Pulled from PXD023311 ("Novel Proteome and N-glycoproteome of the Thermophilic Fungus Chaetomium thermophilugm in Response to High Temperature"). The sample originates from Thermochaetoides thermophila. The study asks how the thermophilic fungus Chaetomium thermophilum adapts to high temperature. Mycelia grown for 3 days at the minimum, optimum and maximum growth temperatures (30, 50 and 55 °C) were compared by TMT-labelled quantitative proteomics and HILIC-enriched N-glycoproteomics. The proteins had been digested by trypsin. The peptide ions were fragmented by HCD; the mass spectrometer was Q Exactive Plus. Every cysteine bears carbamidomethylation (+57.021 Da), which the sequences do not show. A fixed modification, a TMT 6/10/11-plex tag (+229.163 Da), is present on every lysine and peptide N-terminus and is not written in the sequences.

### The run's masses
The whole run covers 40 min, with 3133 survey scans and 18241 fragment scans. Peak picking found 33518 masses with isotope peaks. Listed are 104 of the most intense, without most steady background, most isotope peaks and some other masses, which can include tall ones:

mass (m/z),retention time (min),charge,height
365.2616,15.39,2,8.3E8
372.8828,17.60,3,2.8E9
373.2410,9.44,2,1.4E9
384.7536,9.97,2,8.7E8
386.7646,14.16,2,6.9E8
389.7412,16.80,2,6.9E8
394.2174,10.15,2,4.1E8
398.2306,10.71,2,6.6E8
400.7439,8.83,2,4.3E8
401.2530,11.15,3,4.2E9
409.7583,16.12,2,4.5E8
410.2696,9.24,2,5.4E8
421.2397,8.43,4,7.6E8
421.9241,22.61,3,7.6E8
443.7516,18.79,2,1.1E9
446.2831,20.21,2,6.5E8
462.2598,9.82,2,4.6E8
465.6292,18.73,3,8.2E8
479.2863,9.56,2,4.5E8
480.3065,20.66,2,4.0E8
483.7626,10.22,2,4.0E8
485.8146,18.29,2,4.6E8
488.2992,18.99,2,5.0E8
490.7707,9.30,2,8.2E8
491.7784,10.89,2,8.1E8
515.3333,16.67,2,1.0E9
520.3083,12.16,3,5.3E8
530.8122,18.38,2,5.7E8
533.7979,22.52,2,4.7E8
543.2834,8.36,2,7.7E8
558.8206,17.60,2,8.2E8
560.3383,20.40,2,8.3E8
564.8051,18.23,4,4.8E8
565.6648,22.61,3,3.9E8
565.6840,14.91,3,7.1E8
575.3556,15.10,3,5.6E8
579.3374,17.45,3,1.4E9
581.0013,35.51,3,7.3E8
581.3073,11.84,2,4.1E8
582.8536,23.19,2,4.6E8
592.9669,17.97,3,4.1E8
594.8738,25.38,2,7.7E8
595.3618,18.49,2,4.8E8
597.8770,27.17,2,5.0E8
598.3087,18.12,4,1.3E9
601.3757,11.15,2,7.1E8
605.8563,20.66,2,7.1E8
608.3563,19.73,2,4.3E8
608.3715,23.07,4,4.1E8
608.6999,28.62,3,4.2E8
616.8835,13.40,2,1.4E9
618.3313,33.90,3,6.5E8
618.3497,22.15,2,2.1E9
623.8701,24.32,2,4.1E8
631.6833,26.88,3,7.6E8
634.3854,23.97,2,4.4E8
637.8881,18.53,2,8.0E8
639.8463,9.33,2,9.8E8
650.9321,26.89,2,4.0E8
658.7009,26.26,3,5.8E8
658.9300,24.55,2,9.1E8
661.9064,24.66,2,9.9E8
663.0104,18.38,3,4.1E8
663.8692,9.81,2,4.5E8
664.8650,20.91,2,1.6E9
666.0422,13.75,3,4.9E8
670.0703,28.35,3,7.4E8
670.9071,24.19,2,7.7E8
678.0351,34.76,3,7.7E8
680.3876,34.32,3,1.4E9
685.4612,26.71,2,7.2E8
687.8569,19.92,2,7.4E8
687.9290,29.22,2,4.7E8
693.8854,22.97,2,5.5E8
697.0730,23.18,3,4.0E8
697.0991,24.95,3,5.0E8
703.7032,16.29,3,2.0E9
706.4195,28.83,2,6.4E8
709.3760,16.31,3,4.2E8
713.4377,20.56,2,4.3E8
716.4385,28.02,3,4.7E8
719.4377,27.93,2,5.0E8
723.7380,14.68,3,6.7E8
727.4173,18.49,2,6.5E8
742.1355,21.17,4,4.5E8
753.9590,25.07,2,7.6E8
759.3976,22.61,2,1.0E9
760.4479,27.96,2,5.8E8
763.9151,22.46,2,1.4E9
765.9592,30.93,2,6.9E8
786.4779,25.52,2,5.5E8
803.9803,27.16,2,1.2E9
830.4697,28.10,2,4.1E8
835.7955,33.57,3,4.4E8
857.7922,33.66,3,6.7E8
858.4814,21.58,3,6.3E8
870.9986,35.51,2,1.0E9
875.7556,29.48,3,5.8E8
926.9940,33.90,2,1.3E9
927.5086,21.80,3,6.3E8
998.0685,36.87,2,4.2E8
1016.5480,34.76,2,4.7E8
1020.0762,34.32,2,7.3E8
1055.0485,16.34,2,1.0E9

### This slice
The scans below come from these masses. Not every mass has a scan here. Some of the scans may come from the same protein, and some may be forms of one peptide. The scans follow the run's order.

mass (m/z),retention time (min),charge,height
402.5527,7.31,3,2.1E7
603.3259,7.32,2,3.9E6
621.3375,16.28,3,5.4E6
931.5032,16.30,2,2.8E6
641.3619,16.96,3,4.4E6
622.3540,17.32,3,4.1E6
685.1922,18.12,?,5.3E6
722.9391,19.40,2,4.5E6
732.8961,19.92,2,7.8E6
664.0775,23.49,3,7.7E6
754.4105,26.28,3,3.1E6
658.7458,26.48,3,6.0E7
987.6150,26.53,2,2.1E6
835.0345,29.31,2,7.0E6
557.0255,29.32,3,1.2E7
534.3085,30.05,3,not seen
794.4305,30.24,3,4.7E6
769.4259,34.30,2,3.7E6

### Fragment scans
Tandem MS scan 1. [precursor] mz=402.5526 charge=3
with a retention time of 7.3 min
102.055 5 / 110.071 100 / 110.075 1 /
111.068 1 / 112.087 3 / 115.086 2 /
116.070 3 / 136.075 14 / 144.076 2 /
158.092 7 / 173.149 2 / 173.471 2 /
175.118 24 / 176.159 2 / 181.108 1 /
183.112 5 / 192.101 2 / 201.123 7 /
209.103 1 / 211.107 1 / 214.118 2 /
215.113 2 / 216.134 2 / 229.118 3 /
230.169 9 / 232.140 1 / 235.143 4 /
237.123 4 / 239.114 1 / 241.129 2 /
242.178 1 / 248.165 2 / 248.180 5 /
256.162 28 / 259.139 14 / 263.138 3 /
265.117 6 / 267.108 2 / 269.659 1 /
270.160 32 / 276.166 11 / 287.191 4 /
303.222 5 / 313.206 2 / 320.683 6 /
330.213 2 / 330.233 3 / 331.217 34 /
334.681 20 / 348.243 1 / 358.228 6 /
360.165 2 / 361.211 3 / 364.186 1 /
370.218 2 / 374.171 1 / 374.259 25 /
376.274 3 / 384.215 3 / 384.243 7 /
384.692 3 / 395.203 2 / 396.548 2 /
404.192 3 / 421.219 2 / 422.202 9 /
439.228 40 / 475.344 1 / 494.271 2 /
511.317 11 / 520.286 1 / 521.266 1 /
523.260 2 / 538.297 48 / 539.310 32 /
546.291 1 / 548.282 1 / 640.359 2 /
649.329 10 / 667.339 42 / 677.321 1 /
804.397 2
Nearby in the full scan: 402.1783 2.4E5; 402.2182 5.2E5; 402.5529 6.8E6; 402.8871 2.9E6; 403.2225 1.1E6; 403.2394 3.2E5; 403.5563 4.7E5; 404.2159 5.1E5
Candidate: TAHEVYTR
Confidence: 99%
Protein: Aminopeptidase-like protein (CTHT_0067260, G0SGR2, Chaetomium thermophilum)
Peaks accounted for:
* 110.071 = immonium H
* 538.297 = y4
* 667.339 = y5
* 439.228 = y3
* 331.217 = b1
* 270.160 = b3++
* 539.310 = b3
* 374.259 = a2
* 175.118 = y1
* 334.681 = b4++
* 259.139 = y2-NH3
* 136.075 = immonium Y
* 511.317 = a3
* 276.166 = y2
* 649.329 = y5-H2O
* 230.169 = whole tag
* 422.202 = y3-NH3
* 158.092 = y1-NH3
* 384.243 = b2-H2O
* 201.123 = internal EV-CO
* 265.117 = internal YT
* 303.222 = a1
* 102.055 = immonium E
* 237.123 = internal YT-CO
* 235.143 = internal VY-CO
* 112.087 = immonium R-NH3
* 229.118 = internal EV
* 263.138 = internal VY
* 384.215 = b5++
* 804.397 = y6
* 396.548 = p-H2O+++
* 421.219 = y3-H2O
* 267.108 = internal HE
* 209.103 = internal AH
* 521.266 = y4-NH3
* 239.114 = internal HE-CO
* 211.107 = internal EV-H2O
* 520.286 = y4-H2O
* 364.186 = internal VYT
* 181.108 = internal AH-CO

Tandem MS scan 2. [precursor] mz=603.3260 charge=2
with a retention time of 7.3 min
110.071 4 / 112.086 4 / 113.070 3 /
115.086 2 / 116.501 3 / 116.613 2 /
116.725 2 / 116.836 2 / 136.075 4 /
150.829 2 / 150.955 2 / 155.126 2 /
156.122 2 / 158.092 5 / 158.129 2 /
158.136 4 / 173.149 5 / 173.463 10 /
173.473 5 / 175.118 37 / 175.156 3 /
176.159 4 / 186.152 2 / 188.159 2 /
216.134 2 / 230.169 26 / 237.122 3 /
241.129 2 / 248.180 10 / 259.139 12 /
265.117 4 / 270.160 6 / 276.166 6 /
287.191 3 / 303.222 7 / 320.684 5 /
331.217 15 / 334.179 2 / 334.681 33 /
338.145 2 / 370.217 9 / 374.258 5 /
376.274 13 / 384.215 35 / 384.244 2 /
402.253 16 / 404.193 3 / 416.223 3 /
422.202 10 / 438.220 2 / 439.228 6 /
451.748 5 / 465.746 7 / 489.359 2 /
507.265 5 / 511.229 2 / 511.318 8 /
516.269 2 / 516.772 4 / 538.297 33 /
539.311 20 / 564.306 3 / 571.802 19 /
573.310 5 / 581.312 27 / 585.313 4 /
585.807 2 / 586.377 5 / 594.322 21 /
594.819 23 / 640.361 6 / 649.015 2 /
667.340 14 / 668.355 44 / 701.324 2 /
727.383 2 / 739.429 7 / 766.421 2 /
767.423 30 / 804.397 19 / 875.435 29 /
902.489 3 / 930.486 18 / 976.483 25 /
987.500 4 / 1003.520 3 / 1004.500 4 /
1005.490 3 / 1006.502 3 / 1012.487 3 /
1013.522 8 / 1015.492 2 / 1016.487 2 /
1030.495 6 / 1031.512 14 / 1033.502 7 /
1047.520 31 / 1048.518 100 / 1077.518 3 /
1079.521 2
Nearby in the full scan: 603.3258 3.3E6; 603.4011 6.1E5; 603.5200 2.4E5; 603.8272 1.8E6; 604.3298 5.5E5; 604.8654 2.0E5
Same neutral mass as scan 1, at another charge and at about the same time. Shared peaks include scan 1's b4++, b5++, y1, y2, y3, y4, y5 and y6.
Candidate: TAHEVYTR
Confidence: 99%
Protein: Aminopeptidase-like protein (CTHT_0067260, G0SGR2, Chaetomium thermophilum)
Peaks accounted for:
* 668.355 = b4
* 175.118 = y1
* 384.215 = b5++
* 334.681 = b4++
* 538.297 = y4
* 767.423 = b5
* 875.435 = y7
* 230.169 = whole tag
* 594.819 = p-H2O++ iso1
* 594.322 = p-H2O++
* 539.311 = b3
* 804.397 = y6
* 930.486 = b6
* 402.253 = b2
* 331.217 = b1
* 667.340 = y5
* 259.139 = y2-NH3
* 422.202 = y3-NH3
* 1013.522 = b7-H2O
* 511.318 = a3
* 465.746 = b6++
* 303.222 = a1
* 739.429 = a5
* 439.228 = y3
* 640.361 = a4
* 276.166 = y2
* 507.265 = b7-H2O++
* 158.092 = y1-NH3
* 374.258 = a2
* 110.071 = immonium H
* 136.075 = immonium Y
* 265.117 = internal YT
* 112.086 = immonium R-NH3
* 902.489 = a6
* 237.122 = internal YT-CO
* 338.145 = internal AHE
* 516.269 = b7++
* 438.220 = y7++
* 384.244 = b2-H2O

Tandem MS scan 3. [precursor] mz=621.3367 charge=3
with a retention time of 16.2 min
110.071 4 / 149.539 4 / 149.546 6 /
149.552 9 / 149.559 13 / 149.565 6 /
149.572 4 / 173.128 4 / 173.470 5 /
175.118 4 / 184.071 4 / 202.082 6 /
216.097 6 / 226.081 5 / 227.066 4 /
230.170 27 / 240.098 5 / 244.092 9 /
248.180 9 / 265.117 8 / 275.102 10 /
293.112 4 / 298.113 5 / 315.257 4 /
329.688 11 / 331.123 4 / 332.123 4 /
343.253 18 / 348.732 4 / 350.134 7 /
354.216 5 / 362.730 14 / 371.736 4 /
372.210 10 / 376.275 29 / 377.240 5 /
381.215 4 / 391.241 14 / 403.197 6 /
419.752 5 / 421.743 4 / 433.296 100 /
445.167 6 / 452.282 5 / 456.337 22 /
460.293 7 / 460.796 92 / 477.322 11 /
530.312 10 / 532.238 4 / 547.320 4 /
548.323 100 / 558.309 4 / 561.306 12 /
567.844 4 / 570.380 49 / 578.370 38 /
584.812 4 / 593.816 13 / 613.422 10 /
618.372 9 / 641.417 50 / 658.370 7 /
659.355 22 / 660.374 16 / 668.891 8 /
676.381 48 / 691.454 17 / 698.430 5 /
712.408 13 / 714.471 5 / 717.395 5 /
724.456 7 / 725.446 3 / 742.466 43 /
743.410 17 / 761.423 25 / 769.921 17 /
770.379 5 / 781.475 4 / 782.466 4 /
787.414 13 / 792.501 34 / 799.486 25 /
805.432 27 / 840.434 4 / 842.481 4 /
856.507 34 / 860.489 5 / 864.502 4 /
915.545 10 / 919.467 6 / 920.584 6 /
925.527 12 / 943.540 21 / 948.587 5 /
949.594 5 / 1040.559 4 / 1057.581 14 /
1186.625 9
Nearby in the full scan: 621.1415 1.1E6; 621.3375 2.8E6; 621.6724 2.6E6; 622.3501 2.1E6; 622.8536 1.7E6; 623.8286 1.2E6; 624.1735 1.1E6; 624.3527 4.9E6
Candidate: LINATGGSNEQDGK
Confidence: 99%
Protein: NEDD8-activating enzyme E1 regulatory subunit (CTHT_0033830, G0S5W2, Chaetomium thermophilum)
Peaks accounted for:
* 548.323 = y3
* 433.296 = y2
* 641.417 = b4
* 570.380 = b3
* 676.381 = y4
* 742.466 = b5
* 856.507 = b7
* 376.275 = y1
* 230.170 = whole tag
* 799.486 = b6
* 456.337 = b2
* 659.355 = y4-NH3
* 943.540 = b8
* 343.253 = b1
* 1057.581 = b9
* 787.414 = y5-H2O
* 925.527 = b8-H2O
* 329.688 = y4-H2O++
* 613.422 = a4
* 915.545 = a8
* 530.312 = y3-H2O
* 1186.625 = b10
* 244.092 = internal NE
* 658.370 = y4-H2O
* 724.456 = b5-H2O
* 919.467 = y6
* 202.082 = internal SN
* 216.097 = internal TGG
* 226.081 = internal NE-H2O
* 714.471 = a5
* 184.071 = internal SN-H2O
* 781.475 = b6-H2O
* 315.257 = a1
* 1040.559 = b9-NH3
* 331.123 = internal SNE
* 782.466 = b6-NH3

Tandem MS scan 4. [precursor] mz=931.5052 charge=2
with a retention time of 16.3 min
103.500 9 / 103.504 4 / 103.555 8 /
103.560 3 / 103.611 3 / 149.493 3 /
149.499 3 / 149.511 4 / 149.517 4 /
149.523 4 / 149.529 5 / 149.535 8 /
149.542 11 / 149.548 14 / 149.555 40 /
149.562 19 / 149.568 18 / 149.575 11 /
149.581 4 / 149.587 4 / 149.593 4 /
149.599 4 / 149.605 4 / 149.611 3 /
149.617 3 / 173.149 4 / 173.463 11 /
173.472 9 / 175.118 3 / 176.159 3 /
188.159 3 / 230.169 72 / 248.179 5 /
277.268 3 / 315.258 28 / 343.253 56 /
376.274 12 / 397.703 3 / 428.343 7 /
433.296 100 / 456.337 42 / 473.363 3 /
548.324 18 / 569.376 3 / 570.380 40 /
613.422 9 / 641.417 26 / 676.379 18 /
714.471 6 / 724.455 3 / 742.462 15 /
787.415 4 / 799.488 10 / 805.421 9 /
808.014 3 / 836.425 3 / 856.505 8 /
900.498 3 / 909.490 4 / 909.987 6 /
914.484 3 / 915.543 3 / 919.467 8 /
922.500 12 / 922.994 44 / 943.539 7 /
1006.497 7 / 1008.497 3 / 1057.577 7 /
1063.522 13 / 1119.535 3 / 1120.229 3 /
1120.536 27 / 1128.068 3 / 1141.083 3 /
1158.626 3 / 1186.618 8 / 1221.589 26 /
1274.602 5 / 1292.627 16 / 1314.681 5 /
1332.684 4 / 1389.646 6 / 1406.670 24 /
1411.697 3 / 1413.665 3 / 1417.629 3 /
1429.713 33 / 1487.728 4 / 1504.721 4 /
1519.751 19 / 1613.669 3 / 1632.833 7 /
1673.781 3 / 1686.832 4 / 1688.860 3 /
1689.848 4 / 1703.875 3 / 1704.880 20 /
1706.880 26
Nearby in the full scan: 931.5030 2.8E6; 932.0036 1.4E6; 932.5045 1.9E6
The same neutral mass as scan 3, in a different charge state and at about the same time. Shared peaks include scan 3's b8, b9, b10, y1, y2, y3, y4 and y6.
Candidate: LINATGGSNEQDGK
Confidence: 99%
Protein: NEDD8-activating enzyme E1 regulatory subunit (CTHT_0033830, G0S5W2, Chaetomium thermophilum)
Peaks accounted for:
* 433.296 = y2
* 230.169 = whole tag
* 343.253 = b1
* 922.994 = p-NH3++
* 456.337 = b2
* 570.380 = b3
* 1429.713 = b12
* 315.258 = a1
* 1120.536 = y9
* 641.417 = b4
* 1221.589 = y10
* 1406.670 = y12
* 1519.751 = y13
* 676.379 = y4
* 548.324 = y3
* 1292.627 = y11
* 742.462 = b5
* 1063.522 = y8
* 376.274 = y1
* 922.500 = p-H2O++
* 799.488 = b6
* 613.422 = a4
* 805.421 = y5
* 1186.618 = b10
* 856.505 = b7
* 919.467 = y6
* 1006.497 = y7
* 943.539 = b8
* 428.343 = a2
* 1057.577 = b9
* 714.471 = a5
* 1389.646 = y12-NH3
* 1314.681 = b11
* 1274.602 = y11-H2O
* 787.415 = y5-H2O
* 915.543 = a8
* 724.455 = b5-H2O
* 1411.697 = b12-H2O
* 1158.626 = a10

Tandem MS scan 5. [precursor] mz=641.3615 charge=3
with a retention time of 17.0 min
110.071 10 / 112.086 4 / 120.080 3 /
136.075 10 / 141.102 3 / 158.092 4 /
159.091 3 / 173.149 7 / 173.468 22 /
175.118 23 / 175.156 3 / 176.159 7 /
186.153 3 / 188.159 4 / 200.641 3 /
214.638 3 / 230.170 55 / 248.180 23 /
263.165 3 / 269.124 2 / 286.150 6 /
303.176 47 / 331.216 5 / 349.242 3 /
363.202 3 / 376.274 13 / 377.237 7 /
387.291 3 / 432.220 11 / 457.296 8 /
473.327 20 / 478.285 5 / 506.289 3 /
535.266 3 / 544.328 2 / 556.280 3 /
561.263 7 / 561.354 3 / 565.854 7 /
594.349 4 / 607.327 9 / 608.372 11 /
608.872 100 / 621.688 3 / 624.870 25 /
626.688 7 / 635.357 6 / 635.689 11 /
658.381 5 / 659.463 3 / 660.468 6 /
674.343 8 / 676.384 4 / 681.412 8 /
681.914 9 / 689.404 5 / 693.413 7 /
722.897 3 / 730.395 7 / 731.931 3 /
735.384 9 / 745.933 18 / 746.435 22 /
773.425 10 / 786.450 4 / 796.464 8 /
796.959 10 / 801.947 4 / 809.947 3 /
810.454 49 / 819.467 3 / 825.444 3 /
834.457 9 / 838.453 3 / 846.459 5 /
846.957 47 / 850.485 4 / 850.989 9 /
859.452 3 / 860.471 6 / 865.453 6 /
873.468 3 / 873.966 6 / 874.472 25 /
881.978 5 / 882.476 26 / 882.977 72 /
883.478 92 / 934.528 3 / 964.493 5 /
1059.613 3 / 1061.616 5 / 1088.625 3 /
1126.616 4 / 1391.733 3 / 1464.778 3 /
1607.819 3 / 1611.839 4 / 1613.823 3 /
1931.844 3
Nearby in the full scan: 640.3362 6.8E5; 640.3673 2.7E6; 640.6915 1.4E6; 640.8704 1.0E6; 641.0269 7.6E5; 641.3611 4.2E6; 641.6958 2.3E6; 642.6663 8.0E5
Candidate: unknown

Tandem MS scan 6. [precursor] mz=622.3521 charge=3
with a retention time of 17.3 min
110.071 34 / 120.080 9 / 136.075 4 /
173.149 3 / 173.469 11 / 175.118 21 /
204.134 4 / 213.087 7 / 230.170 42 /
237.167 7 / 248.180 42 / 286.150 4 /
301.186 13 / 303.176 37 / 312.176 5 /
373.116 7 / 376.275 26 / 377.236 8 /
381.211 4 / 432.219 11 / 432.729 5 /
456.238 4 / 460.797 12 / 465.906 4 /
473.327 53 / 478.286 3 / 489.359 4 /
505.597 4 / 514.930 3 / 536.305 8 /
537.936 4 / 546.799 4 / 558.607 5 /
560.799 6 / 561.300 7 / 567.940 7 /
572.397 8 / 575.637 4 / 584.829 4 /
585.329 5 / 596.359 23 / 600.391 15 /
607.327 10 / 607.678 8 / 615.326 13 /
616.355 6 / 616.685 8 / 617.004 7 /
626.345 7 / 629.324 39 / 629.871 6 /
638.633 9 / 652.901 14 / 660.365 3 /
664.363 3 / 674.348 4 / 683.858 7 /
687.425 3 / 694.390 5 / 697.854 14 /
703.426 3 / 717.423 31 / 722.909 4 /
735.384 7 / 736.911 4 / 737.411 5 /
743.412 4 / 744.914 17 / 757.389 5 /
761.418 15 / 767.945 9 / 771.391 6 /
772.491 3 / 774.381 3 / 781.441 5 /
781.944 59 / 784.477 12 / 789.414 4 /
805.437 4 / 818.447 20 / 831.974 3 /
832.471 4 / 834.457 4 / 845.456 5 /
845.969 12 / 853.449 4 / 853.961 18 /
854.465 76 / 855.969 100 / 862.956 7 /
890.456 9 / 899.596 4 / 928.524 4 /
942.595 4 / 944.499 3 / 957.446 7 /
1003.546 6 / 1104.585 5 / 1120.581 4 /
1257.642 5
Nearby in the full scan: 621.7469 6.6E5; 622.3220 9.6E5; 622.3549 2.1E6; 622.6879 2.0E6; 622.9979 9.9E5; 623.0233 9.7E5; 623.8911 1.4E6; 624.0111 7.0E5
Candidate: FTEQVKIEEQR
Confidence: 99%
Protein: Putative GTP binding protein (CTHT_0061230, G0SF92, Chaetomium thermophilum)
Peaks accounted for:
* 781.944 = b9++
* 230.170 = whole tag
* 303.176 = y2
* 717.423 = b8++
* 596.359 = b6++
* 175.118 = y1
* 744.914 = y10++
* 600.391 = internal KIE
* 652.901 = b7++
* 845.969 = b10++
* 432.219 = y3
* 607.327 = b3
* 120.080 = immonium F
* 616.685 = p-NH3+++
* 377.236 = b1
* 735.384 = b4
* 616.355 = p-H2O+++
* 629.871 = y8++
* 694.390 = y9++
* 286.150 = y2-NH3
* 834.457 = b5
* 674.348 = y5
* 478.286 = b2

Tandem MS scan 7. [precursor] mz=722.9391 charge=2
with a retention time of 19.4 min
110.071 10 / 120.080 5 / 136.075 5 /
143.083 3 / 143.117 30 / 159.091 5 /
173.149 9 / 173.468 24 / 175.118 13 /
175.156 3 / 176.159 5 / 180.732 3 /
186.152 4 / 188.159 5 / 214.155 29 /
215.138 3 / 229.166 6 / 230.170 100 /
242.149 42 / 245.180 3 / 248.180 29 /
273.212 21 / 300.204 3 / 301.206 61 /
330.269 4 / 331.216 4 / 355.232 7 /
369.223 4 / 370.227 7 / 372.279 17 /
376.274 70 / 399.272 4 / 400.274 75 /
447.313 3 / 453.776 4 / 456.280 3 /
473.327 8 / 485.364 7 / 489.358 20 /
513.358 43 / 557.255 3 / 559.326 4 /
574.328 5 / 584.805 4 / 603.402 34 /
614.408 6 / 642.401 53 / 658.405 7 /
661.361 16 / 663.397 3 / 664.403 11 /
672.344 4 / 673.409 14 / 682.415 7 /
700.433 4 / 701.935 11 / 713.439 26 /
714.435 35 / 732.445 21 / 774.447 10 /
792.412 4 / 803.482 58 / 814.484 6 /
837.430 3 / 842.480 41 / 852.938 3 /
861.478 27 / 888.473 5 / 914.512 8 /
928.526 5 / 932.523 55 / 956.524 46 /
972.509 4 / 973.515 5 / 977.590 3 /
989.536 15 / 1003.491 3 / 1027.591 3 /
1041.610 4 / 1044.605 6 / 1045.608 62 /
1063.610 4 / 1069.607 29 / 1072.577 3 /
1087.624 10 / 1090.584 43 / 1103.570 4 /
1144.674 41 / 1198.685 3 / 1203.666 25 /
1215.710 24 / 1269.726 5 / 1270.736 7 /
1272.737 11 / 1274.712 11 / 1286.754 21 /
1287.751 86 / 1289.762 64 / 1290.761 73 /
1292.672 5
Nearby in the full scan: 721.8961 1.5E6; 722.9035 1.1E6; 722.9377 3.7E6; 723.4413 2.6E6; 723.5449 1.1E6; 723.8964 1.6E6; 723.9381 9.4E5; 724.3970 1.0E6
Candidate: AVIEAQ(deam)NIK
Confidence: 99%
Protein: Putative GTP binding protein (CTHT_0061230, G0SF92, Chaetomium thermophilum)
Peaks accounted for:
* 230.170 = whole tag
* 400.274 = b2
* 376.274 = y1
* 1045.608 = y7
* 301.206 = b1
* 803.482 = y5
* 932.523 = y6
* 642.401 = b4
* 956.524 = b7
* 513.358 = b3
* 842.480 = b6
* 1144.674 = y8
* 714.435 = y4-H2O
* 603.402 = y3
* 1069.607 = b8
* 713.439 = b5
* 273.212 = a1
* 732.445 = y4
* 489.358 = y2
* 372.279 = a2
* 914.512 = y6-H2O
* 485.364 = a3
* 614.408 = a4
* 814.484 = a6
* 928.526 = a7
* 1041.610 = a8
* 1027.591 = y7-H2O

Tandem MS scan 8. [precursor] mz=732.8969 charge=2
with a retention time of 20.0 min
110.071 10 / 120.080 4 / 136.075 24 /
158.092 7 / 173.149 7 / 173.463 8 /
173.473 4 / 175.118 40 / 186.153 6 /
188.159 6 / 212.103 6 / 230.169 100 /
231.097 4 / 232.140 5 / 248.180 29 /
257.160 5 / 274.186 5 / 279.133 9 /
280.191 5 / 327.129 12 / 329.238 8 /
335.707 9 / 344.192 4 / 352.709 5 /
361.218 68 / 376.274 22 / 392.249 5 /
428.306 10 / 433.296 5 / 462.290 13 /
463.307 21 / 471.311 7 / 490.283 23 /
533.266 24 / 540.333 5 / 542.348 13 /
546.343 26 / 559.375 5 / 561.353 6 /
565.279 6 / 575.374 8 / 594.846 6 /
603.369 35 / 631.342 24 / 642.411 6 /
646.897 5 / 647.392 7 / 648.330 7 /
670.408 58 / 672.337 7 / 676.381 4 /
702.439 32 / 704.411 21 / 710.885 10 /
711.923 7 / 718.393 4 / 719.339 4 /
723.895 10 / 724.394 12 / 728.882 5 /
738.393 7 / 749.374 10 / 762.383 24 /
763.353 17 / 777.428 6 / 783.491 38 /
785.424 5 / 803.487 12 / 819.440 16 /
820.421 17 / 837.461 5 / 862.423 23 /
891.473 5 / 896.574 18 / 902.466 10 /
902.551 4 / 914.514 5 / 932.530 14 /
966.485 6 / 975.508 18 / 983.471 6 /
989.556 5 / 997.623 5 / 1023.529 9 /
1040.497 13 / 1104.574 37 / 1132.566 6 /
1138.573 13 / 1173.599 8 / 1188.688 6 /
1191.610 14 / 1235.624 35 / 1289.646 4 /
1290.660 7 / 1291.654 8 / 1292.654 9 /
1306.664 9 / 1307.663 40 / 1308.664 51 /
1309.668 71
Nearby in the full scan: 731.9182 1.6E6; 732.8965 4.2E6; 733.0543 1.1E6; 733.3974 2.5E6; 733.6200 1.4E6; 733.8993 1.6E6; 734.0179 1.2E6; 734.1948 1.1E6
Candidate: PYLVTEGDSVR
Confidence: 99%
Protein: Large ribosomal subunit protein bL21m (CTHT_0009050, G0S078, Chaetomium thermophilum)
Peaks accounted for:
* 230.169 = whole tag
* 361.218 = y3
* 175.118 = y1
* 1104.574 = b8
* 603.369 = b3
* 702.439 = b4
* 136.075 = immonium Y
* 533.266 = y5
* 862.423 = y8
* 490.283 = b2
* 975.508 = y9
* 763.353 = y7
* 932.530 = b6
* 1191.610 = b9
* 1138.573 = y10
* 462.290 = a2
* 803.487 = b5
* 724.394 = p-H2O++ iso1
* 723.895 = p-H2O++
* 1292.654 = b10 iso2
* 575.374 = a3
* 1173.599 = b9-H2O
* 1291.654 = b10 iso1
* 1290.660 = b10
* 158.092 = y1-NH3
* 989.556 = b7
* 914.514 = b6-H2O
* 257.160 = y2-NH3
* 274.186 = y2
* 344.192 = y3-NH3

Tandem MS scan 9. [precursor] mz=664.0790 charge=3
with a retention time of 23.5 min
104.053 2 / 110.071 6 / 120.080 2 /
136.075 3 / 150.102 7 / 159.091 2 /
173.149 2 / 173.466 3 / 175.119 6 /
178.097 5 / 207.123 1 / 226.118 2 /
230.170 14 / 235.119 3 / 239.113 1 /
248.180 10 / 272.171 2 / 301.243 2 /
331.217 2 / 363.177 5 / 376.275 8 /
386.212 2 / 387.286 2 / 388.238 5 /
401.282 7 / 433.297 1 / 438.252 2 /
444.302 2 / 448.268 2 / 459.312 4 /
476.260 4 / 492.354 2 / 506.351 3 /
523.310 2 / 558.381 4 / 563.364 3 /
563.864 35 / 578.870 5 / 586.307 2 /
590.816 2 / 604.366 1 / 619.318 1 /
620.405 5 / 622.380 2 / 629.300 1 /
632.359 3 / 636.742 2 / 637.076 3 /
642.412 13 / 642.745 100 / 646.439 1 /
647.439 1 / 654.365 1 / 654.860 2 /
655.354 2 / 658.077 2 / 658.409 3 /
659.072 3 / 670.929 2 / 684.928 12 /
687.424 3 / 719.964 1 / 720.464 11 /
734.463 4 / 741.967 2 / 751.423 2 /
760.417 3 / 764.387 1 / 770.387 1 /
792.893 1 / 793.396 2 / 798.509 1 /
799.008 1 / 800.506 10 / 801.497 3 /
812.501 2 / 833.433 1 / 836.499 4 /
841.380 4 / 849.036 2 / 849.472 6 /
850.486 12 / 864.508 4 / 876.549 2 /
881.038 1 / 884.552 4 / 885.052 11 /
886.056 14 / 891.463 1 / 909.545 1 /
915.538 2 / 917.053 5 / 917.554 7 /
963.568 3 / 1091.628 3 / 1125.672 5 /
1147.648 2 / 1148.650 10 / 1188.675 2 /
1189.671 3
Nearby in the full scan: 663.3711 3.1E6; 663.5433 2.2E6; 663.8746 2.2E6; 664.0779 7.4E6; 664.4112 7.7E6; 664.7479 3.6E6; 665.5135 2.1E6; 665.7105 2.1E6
Candidate: TLKPLDIEVM(ox)K
Confidence: 99%
Protein: Putative GTP binding protein (CTHT_0061230, G0SF92, Chaetomium thermophilum)
Peaks accounted for:
* 642.745 = p-CH4SO+++
* 563.864 = b6++
* 230.170 = whole tag
* 684.928 = b8++
* 800.506 = y5-CH4SO
* 376.275 = y1
* 401.282 = b3++
* 1125.672 = y8-CH4SO
* 620.405 = b7++
* 864.508 = y5
* 558.381 = y3-CH4SO
* 734.463 = b9++
* 459.312 = y2-CH4SO
* 687.424 = y4-CH4SO
* 506.351 = b5++
* 658.409 = p-NH3+++
* 1189.671 = y8
* 331.217 = b1
* 915.538 = y6-CH4SO
* 658.077 = p-H2O+++
* 444.302 = b2
* 622.380 = y3
* 104.053 = immonium M
* 523.310 = y2
* 751.423 = y4
* 604.366 = y3-H2O

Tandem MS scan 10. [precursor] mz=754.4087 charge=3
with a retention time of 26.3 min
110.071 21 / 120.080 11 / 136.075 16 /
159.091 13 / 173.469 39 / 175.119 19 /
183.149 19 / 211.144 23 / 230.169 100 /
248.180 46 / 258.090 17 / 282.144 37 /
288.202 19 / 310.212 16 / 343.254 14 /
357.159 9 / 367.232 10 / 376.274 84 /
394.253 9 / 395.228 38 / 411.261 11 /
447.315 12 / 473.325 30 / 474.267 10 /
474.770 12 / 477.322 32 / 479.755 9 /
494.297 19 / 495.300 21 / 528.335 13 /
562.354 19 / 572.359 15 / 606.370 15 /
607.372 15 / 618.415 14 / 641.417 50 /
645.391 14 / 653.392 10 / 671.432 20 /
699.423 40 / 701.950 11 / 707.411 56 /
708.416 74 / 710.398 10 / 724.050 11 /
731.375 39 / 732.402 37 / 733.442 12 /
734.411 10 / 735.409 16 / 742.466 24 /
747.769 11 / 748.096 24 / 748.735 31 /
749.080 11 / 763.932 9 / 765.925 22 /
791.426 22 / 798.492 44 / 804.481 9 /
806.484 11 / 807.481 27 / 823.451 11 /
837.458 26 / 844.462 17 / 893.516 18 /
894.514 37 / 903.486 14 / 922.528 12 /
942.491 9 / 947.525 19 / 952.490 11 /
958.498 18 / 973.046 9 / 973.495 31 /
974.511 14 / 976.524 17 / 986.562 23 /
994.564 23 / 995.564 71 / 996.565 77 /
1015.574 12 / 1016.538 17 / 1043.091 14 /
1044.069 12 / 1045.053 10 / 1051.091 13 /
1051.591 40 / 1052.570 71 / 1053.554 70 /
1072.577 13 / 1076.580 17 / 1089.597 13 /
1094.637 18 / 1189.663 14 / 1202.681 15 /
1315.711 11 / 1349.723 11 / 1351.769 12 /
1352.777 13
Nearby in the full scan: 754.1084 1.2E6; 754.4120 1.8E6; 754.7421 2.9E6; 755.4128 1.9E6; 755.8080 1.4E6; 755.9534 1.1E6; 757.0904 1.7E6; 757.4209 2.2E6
Candidate: GSLEDLEVLECSARPK
Confidence: 90%
Protein: Survival Motor Neuron Gemin2-binding domain-containing protein (CTHT_0008460, G0S022, Chaetomium thermophilum)
Peaks accounted for:
* 230.169 = whole tag
* 376.274 = y1
* 731.375 = b5
* 973.495 = b7
* 748.735 = p-NH3+++
* 473.325 = y2
* 765.925 = y11++
* 947.525 = y6
* 1076.580 = y7
* 844.462 = b6
* 1189.663 = y8
* 1072.577 = b8
* 474.770 = y6++ iso1
* 823.451 = y12++
* 474.267 = y6++
* 394.253 = y5++

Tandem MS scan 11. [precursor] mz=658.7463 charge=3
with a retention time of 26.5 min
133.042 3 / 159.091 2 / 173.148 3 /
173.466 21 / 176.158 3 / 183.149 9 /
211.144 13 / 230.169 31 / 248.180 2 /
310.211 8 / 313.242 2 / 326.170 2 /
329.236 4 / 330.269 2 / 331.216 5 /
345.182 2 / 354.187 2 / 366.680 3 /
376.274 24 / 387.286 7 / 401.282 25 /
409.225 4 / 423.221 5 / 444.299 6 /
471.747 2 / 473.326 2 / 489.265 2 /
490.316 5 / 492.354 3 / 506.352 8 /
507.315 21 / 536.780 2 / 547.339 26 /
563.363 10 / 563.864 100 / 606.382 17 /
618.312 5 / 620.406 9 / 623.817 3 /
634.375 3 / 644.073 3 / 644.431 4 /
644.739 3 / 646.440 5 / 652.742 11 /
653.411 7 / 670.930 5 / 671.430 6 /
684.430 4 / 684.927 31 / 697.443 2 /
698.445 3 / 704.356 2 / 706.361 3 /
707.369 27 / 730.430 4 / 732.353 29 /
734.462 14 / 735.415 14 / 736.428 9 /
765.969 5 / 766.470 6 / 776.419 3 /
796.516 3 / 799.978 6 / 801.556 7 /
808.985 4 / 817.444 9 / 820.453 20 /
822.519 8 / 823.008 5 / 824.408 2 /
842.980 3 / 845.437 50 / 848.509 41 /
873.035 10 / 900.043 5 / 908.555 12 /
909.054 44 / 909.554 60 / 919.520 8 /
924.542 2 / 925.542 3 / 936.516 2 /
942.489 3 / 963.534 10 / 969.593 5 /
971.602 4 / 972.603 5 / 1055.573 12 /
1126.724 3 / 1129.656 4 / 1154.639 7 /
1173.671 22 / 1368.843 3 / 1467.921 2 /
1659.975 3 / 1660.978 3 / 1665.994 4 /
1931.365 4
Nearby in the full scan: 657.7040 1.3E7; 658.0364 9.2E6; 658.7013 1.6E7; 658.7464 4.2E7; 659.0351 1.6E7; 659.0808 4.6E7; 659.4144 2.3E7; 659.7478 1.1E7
Compared with scan 9, the neutral mass is about 16.00 Da lighter. Shared peaks include scan 9's b2, b3++, b5++, b6++, b7++, b8++, b9++ and y1. Moved by the same mass: scan 9's y2 to 507.315, y3 to 606.382, y5 to 848.509, y8 to 1173.671.
Candidate: TLKPLDIEVMK
Confidence: 99%
Protein: Putative GTP binding protein (CTHT_0061230, G0SF92, Chaetomium thermophilum)
Peaks accounted for:
* 563.864 = b6++
* 848.509 = y5
* 684.927 = b8++
* 230.169 = whole tag
* 401.282 = b3++
* 376.274 = y1
* 1173.671 = y8
* 507.315 = y2
* 606.382 = y3
* 734.462 = b9++
* 652.742 = p-H2O+++
* 963.534 = y6
* 620.406 = b7++
* 506.352 = b5++
* 801.556 = b3
* 799.978 = b10++
* 766.470 = y9++ iso1
* 444.299 = b2
* 331.216 = b1
* 765.969 = y9++
* 1368.843 = b8
* 1126.724 = b6
* 326.170 = internal PLD
* 1467.921 = b9

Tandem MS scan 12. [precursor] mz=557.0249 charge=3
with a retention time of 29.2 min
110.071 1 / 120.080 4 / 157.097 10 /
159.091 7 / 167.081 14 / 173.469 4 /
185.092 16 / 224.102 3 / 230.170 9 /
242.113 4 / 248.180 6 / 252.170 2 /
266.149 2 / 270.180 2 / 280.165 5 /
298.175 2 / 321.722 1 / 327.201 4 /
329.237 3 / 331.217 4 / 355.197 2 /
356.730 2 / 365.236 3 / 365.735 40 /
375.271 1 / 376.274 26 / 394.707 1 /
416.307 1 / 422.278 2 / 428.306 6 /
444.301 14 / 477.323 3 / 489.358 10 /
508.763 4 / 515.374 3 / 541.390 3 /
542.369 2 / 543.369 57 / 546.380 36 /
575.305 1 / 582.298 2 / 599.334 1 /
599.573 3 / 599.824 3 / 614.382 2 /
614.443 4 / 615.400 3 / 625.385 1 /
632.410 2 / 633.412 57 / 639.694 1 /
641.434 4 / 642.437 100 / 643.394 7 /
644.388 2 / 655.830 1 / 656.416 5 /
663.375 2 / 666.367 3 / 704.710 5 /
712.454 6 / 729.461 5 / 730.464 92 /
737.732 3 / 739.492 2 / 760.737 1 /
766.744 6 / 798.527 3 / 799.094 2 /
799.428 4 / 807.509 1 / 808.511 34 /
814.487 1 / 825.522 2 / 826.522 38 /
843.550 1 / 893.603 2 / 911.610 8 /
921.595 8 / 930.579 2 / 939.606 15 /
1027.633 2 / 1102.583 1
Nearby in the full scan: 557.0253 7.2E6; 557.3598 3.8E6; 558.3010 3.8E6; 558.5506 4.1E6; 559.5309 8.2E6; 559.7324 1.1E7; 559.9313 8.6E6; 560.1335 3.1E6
Candidate: TLVVPSLPSGLK
Confidence: 99%
Protein: NEDD8-activating enzyme E1 regulatory subunit (CTHT_0033830, G0S5W2, Chaetomium thermophilum)
Peaks accounted for:
* 642.437 = b4
* 730.464 = y5
* 633.412 = y4
* 543.369 = b3
* 365.735 = y5++
* 826.522 = b6
* 546.380 = y3
* 808.511 = b6-H2O
* 376.274 = y1
* 185.092 = internal PS
* 939.606 = b7
* 167.081 = internal PS-H2O
* 444.301 = b2
* 157.097 = internal PS-CO
* 489.358 = y2
* 230.170 = whole tag
* 921.595 = b7-H2O
* 911.610 = a7
* 712.454 = y5-H2O
* 280.165 = internal PSL-H2O
* 331.217 = b1
* 242.113 = internal PSG
* 614.443 = a4
* 515.374 = a3
* 615.400 = y4-H2O
* 798.527 = a6
* 224.102 = internal PSG-H2O
* 739.492 = b5
* 355.197 = internal LPSG
* 1027.633 = y8
* 356.730 = y5-H2O++
* 930.579 = y7
* 298.175 = internal PSL
* 422.278 = y6++
* 416.307 = a2
* 843.550 = y6

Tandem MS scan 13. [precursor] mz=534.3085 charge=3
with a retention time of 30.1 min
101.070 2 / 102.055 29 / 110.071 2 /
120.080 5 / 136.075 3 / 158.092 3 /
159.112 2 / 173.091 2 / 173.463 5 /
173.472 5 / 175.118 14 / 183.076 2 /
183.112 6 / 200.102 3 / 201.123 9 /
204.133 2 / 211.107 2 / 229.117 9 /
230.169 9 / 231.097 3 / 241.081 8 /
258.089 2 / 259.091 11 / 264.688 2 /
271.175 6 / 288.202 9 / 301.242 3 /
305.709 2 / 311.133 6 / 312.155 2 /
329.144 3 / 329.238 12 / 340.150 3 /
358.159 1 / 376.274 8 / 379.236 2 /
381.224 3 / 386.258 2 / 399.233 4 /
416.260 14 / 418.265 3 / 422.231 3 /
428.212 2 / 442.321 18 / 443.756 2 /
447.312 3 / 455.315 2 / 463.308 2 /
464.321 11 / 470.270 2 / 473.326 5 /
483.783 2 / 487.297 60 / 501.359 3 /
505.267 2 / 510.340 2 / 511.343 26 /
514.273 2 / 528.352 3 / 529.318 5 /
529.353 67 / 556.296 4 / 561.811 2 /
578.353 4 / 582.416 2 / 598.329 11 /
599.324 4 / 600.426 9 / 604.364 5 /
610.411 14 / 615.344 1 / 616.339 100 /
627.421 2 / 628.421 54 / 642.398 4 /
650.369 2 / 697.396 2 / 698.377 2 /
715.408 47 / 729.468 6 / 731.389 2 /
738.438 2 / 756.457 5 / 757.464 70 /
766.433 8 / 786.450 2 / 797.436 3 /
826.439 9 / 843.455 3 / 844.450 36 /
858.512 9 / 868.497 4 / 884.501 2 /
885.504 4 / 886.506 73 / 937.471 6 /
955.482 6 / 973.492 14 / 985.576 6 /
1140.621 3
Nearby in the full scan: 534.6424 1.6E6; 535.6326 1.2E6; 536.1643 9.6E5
Candidate: VLSVEEVEAQLR
Confidence: 99%
Protein: mRNA decay factor PAT1 domain-containing protein (CTHT_0037140, G0S7Q2, Chaetomium thermophilum)
Peaks accounted for:
* 616.339 = y5
* 886.506 = b6
* 757.464 = b5
* 529.353 = b3
* 487.297 = y4
* 628.421 = b4
* 715.408 = y6
* 844.450 = y7
* 102.055 = immonium E
* 511.343 = b3-H2O
* 442.321 = b2
* 610.411 = b4-H2O
* 416.260 = y3
* 175.118 = y1
* 973.492 = y8
* 329.238 = b1
* 598.329 = y5-H2O
* 259.091 = internal EE
* 826.439 = y7-H2O
* 858.512 = a6
* 288.202 = y2
* 230.169 = whole tag
* 600.426 = a4
* 201.123 = internal LS
* 229.117 = internal VE
* 241.081 = internal EE-H2O
* 955.482 = y8-H2O
* 271.175 = y2-NH3
* 311.133 = internal EAQ-H2O
* 985.576 = b7
* 183.112 = internal LS-H2O
* 729.468 = a5
* 399.233 = y3-NH3
* 868.497 = b6-H2O
* 158.092 = y1-NH3
* 340.150 = internal VEE-H2O
* 501.359 = a3
* 329.144 = internal EAQ
* 301.242 = a1
* 200.102 = internal AQ
* 231.097 = internal EE-CO
* 101.070 = immonium Q
* 470.270 = y4-NH3
* 428.212 = internal VEAQ
* 698.377 = y6-NH3
* 697.396 = y6-H2O
* 211.107 = internal VE-H2O
* 358.159 = internal VEE

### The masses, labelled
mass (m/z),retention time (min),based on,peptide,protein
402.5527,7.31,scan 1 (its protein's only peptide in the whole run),TAHEVYTR,Aminopeptidase-like protein (G0SGR2) (rests on one peptide)
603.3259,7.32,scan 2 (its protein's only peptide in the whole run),TAHEVYTR,Aminopeptidase-like protein (G0SGR2) (rests on one peptide)
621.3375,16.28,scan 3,LINATGGSNEQDGK,NEDD8-activating enzyme E1 regulatory subunit (G0S5W2)
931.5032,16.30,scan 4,LINATGGSNEQDGK,NEDD8-activating enzyme E1 regulatory subunit (G0S5W2)
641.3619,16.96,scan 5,unknown,-
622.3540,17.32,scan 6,FTEQVKIEEQR,Putative GTP binding protein (G0SF92)
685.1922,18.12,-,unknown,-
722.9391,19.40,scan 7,AVIEAQ(deam)NIK,Putative GTP binding protein (G0SF92)
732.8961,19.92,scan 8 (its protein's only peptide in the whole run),PYLVTEGDSVR,Large ribosomal subunit protein bL21m (G0S078) (rests on one peptide)
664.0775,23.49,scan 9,TLKPLDIEVM(ox)K,Putative GTP binding protein (G0SF92)
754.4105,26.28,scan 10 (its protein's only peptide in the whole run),GSLEDLEVLECSARPK,Survival Motor Neuron Gemin2-binding domain-containing protein (G0S022) (rests on one peptide)
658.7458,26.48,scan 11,TLKPLDIEVMK,Putative GTP binding protein (G0SF92)
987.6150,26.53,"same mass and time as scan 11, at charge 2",TLKPLDIEVMK,Putative GTP binding protein (G0SF92)
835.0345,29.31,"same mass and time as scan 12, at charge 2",TLVVPSLPSGLK,NEDD8-activating enzyme E1 regulatory subunit (G0S5W2)
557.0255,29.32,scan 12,TLVVPSLPSGLK,NEDD8-activating enzyme E1 regulatory subunit (G0S5W2)
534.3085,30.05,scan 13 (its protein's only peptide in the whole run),VLSVEEVEAQLR,mRNA decay factor PAT1 domain-containing protein (G0S7Q2) (rests on one peptide)
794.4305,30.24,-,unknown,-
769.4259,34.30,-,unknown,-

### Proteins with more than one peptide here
- Scans 3, 4 and 12: 2 peptides of NEDD8-activating enzyme E1 regulatory subunit (CTHT_0033830, G0S5W2, Chaetomium thermophilum). These scans cover residues 290-301 and 399-412 of its 537 residues.
- Scans 6, 7, 9 and 11: 3 peptides of Putative GTP binding protein (CTHT_0061230, G0SF92, Chaetomium thermophilum). These scans cover residues 154-164, 196-204 and 328-338 of its 385 residues.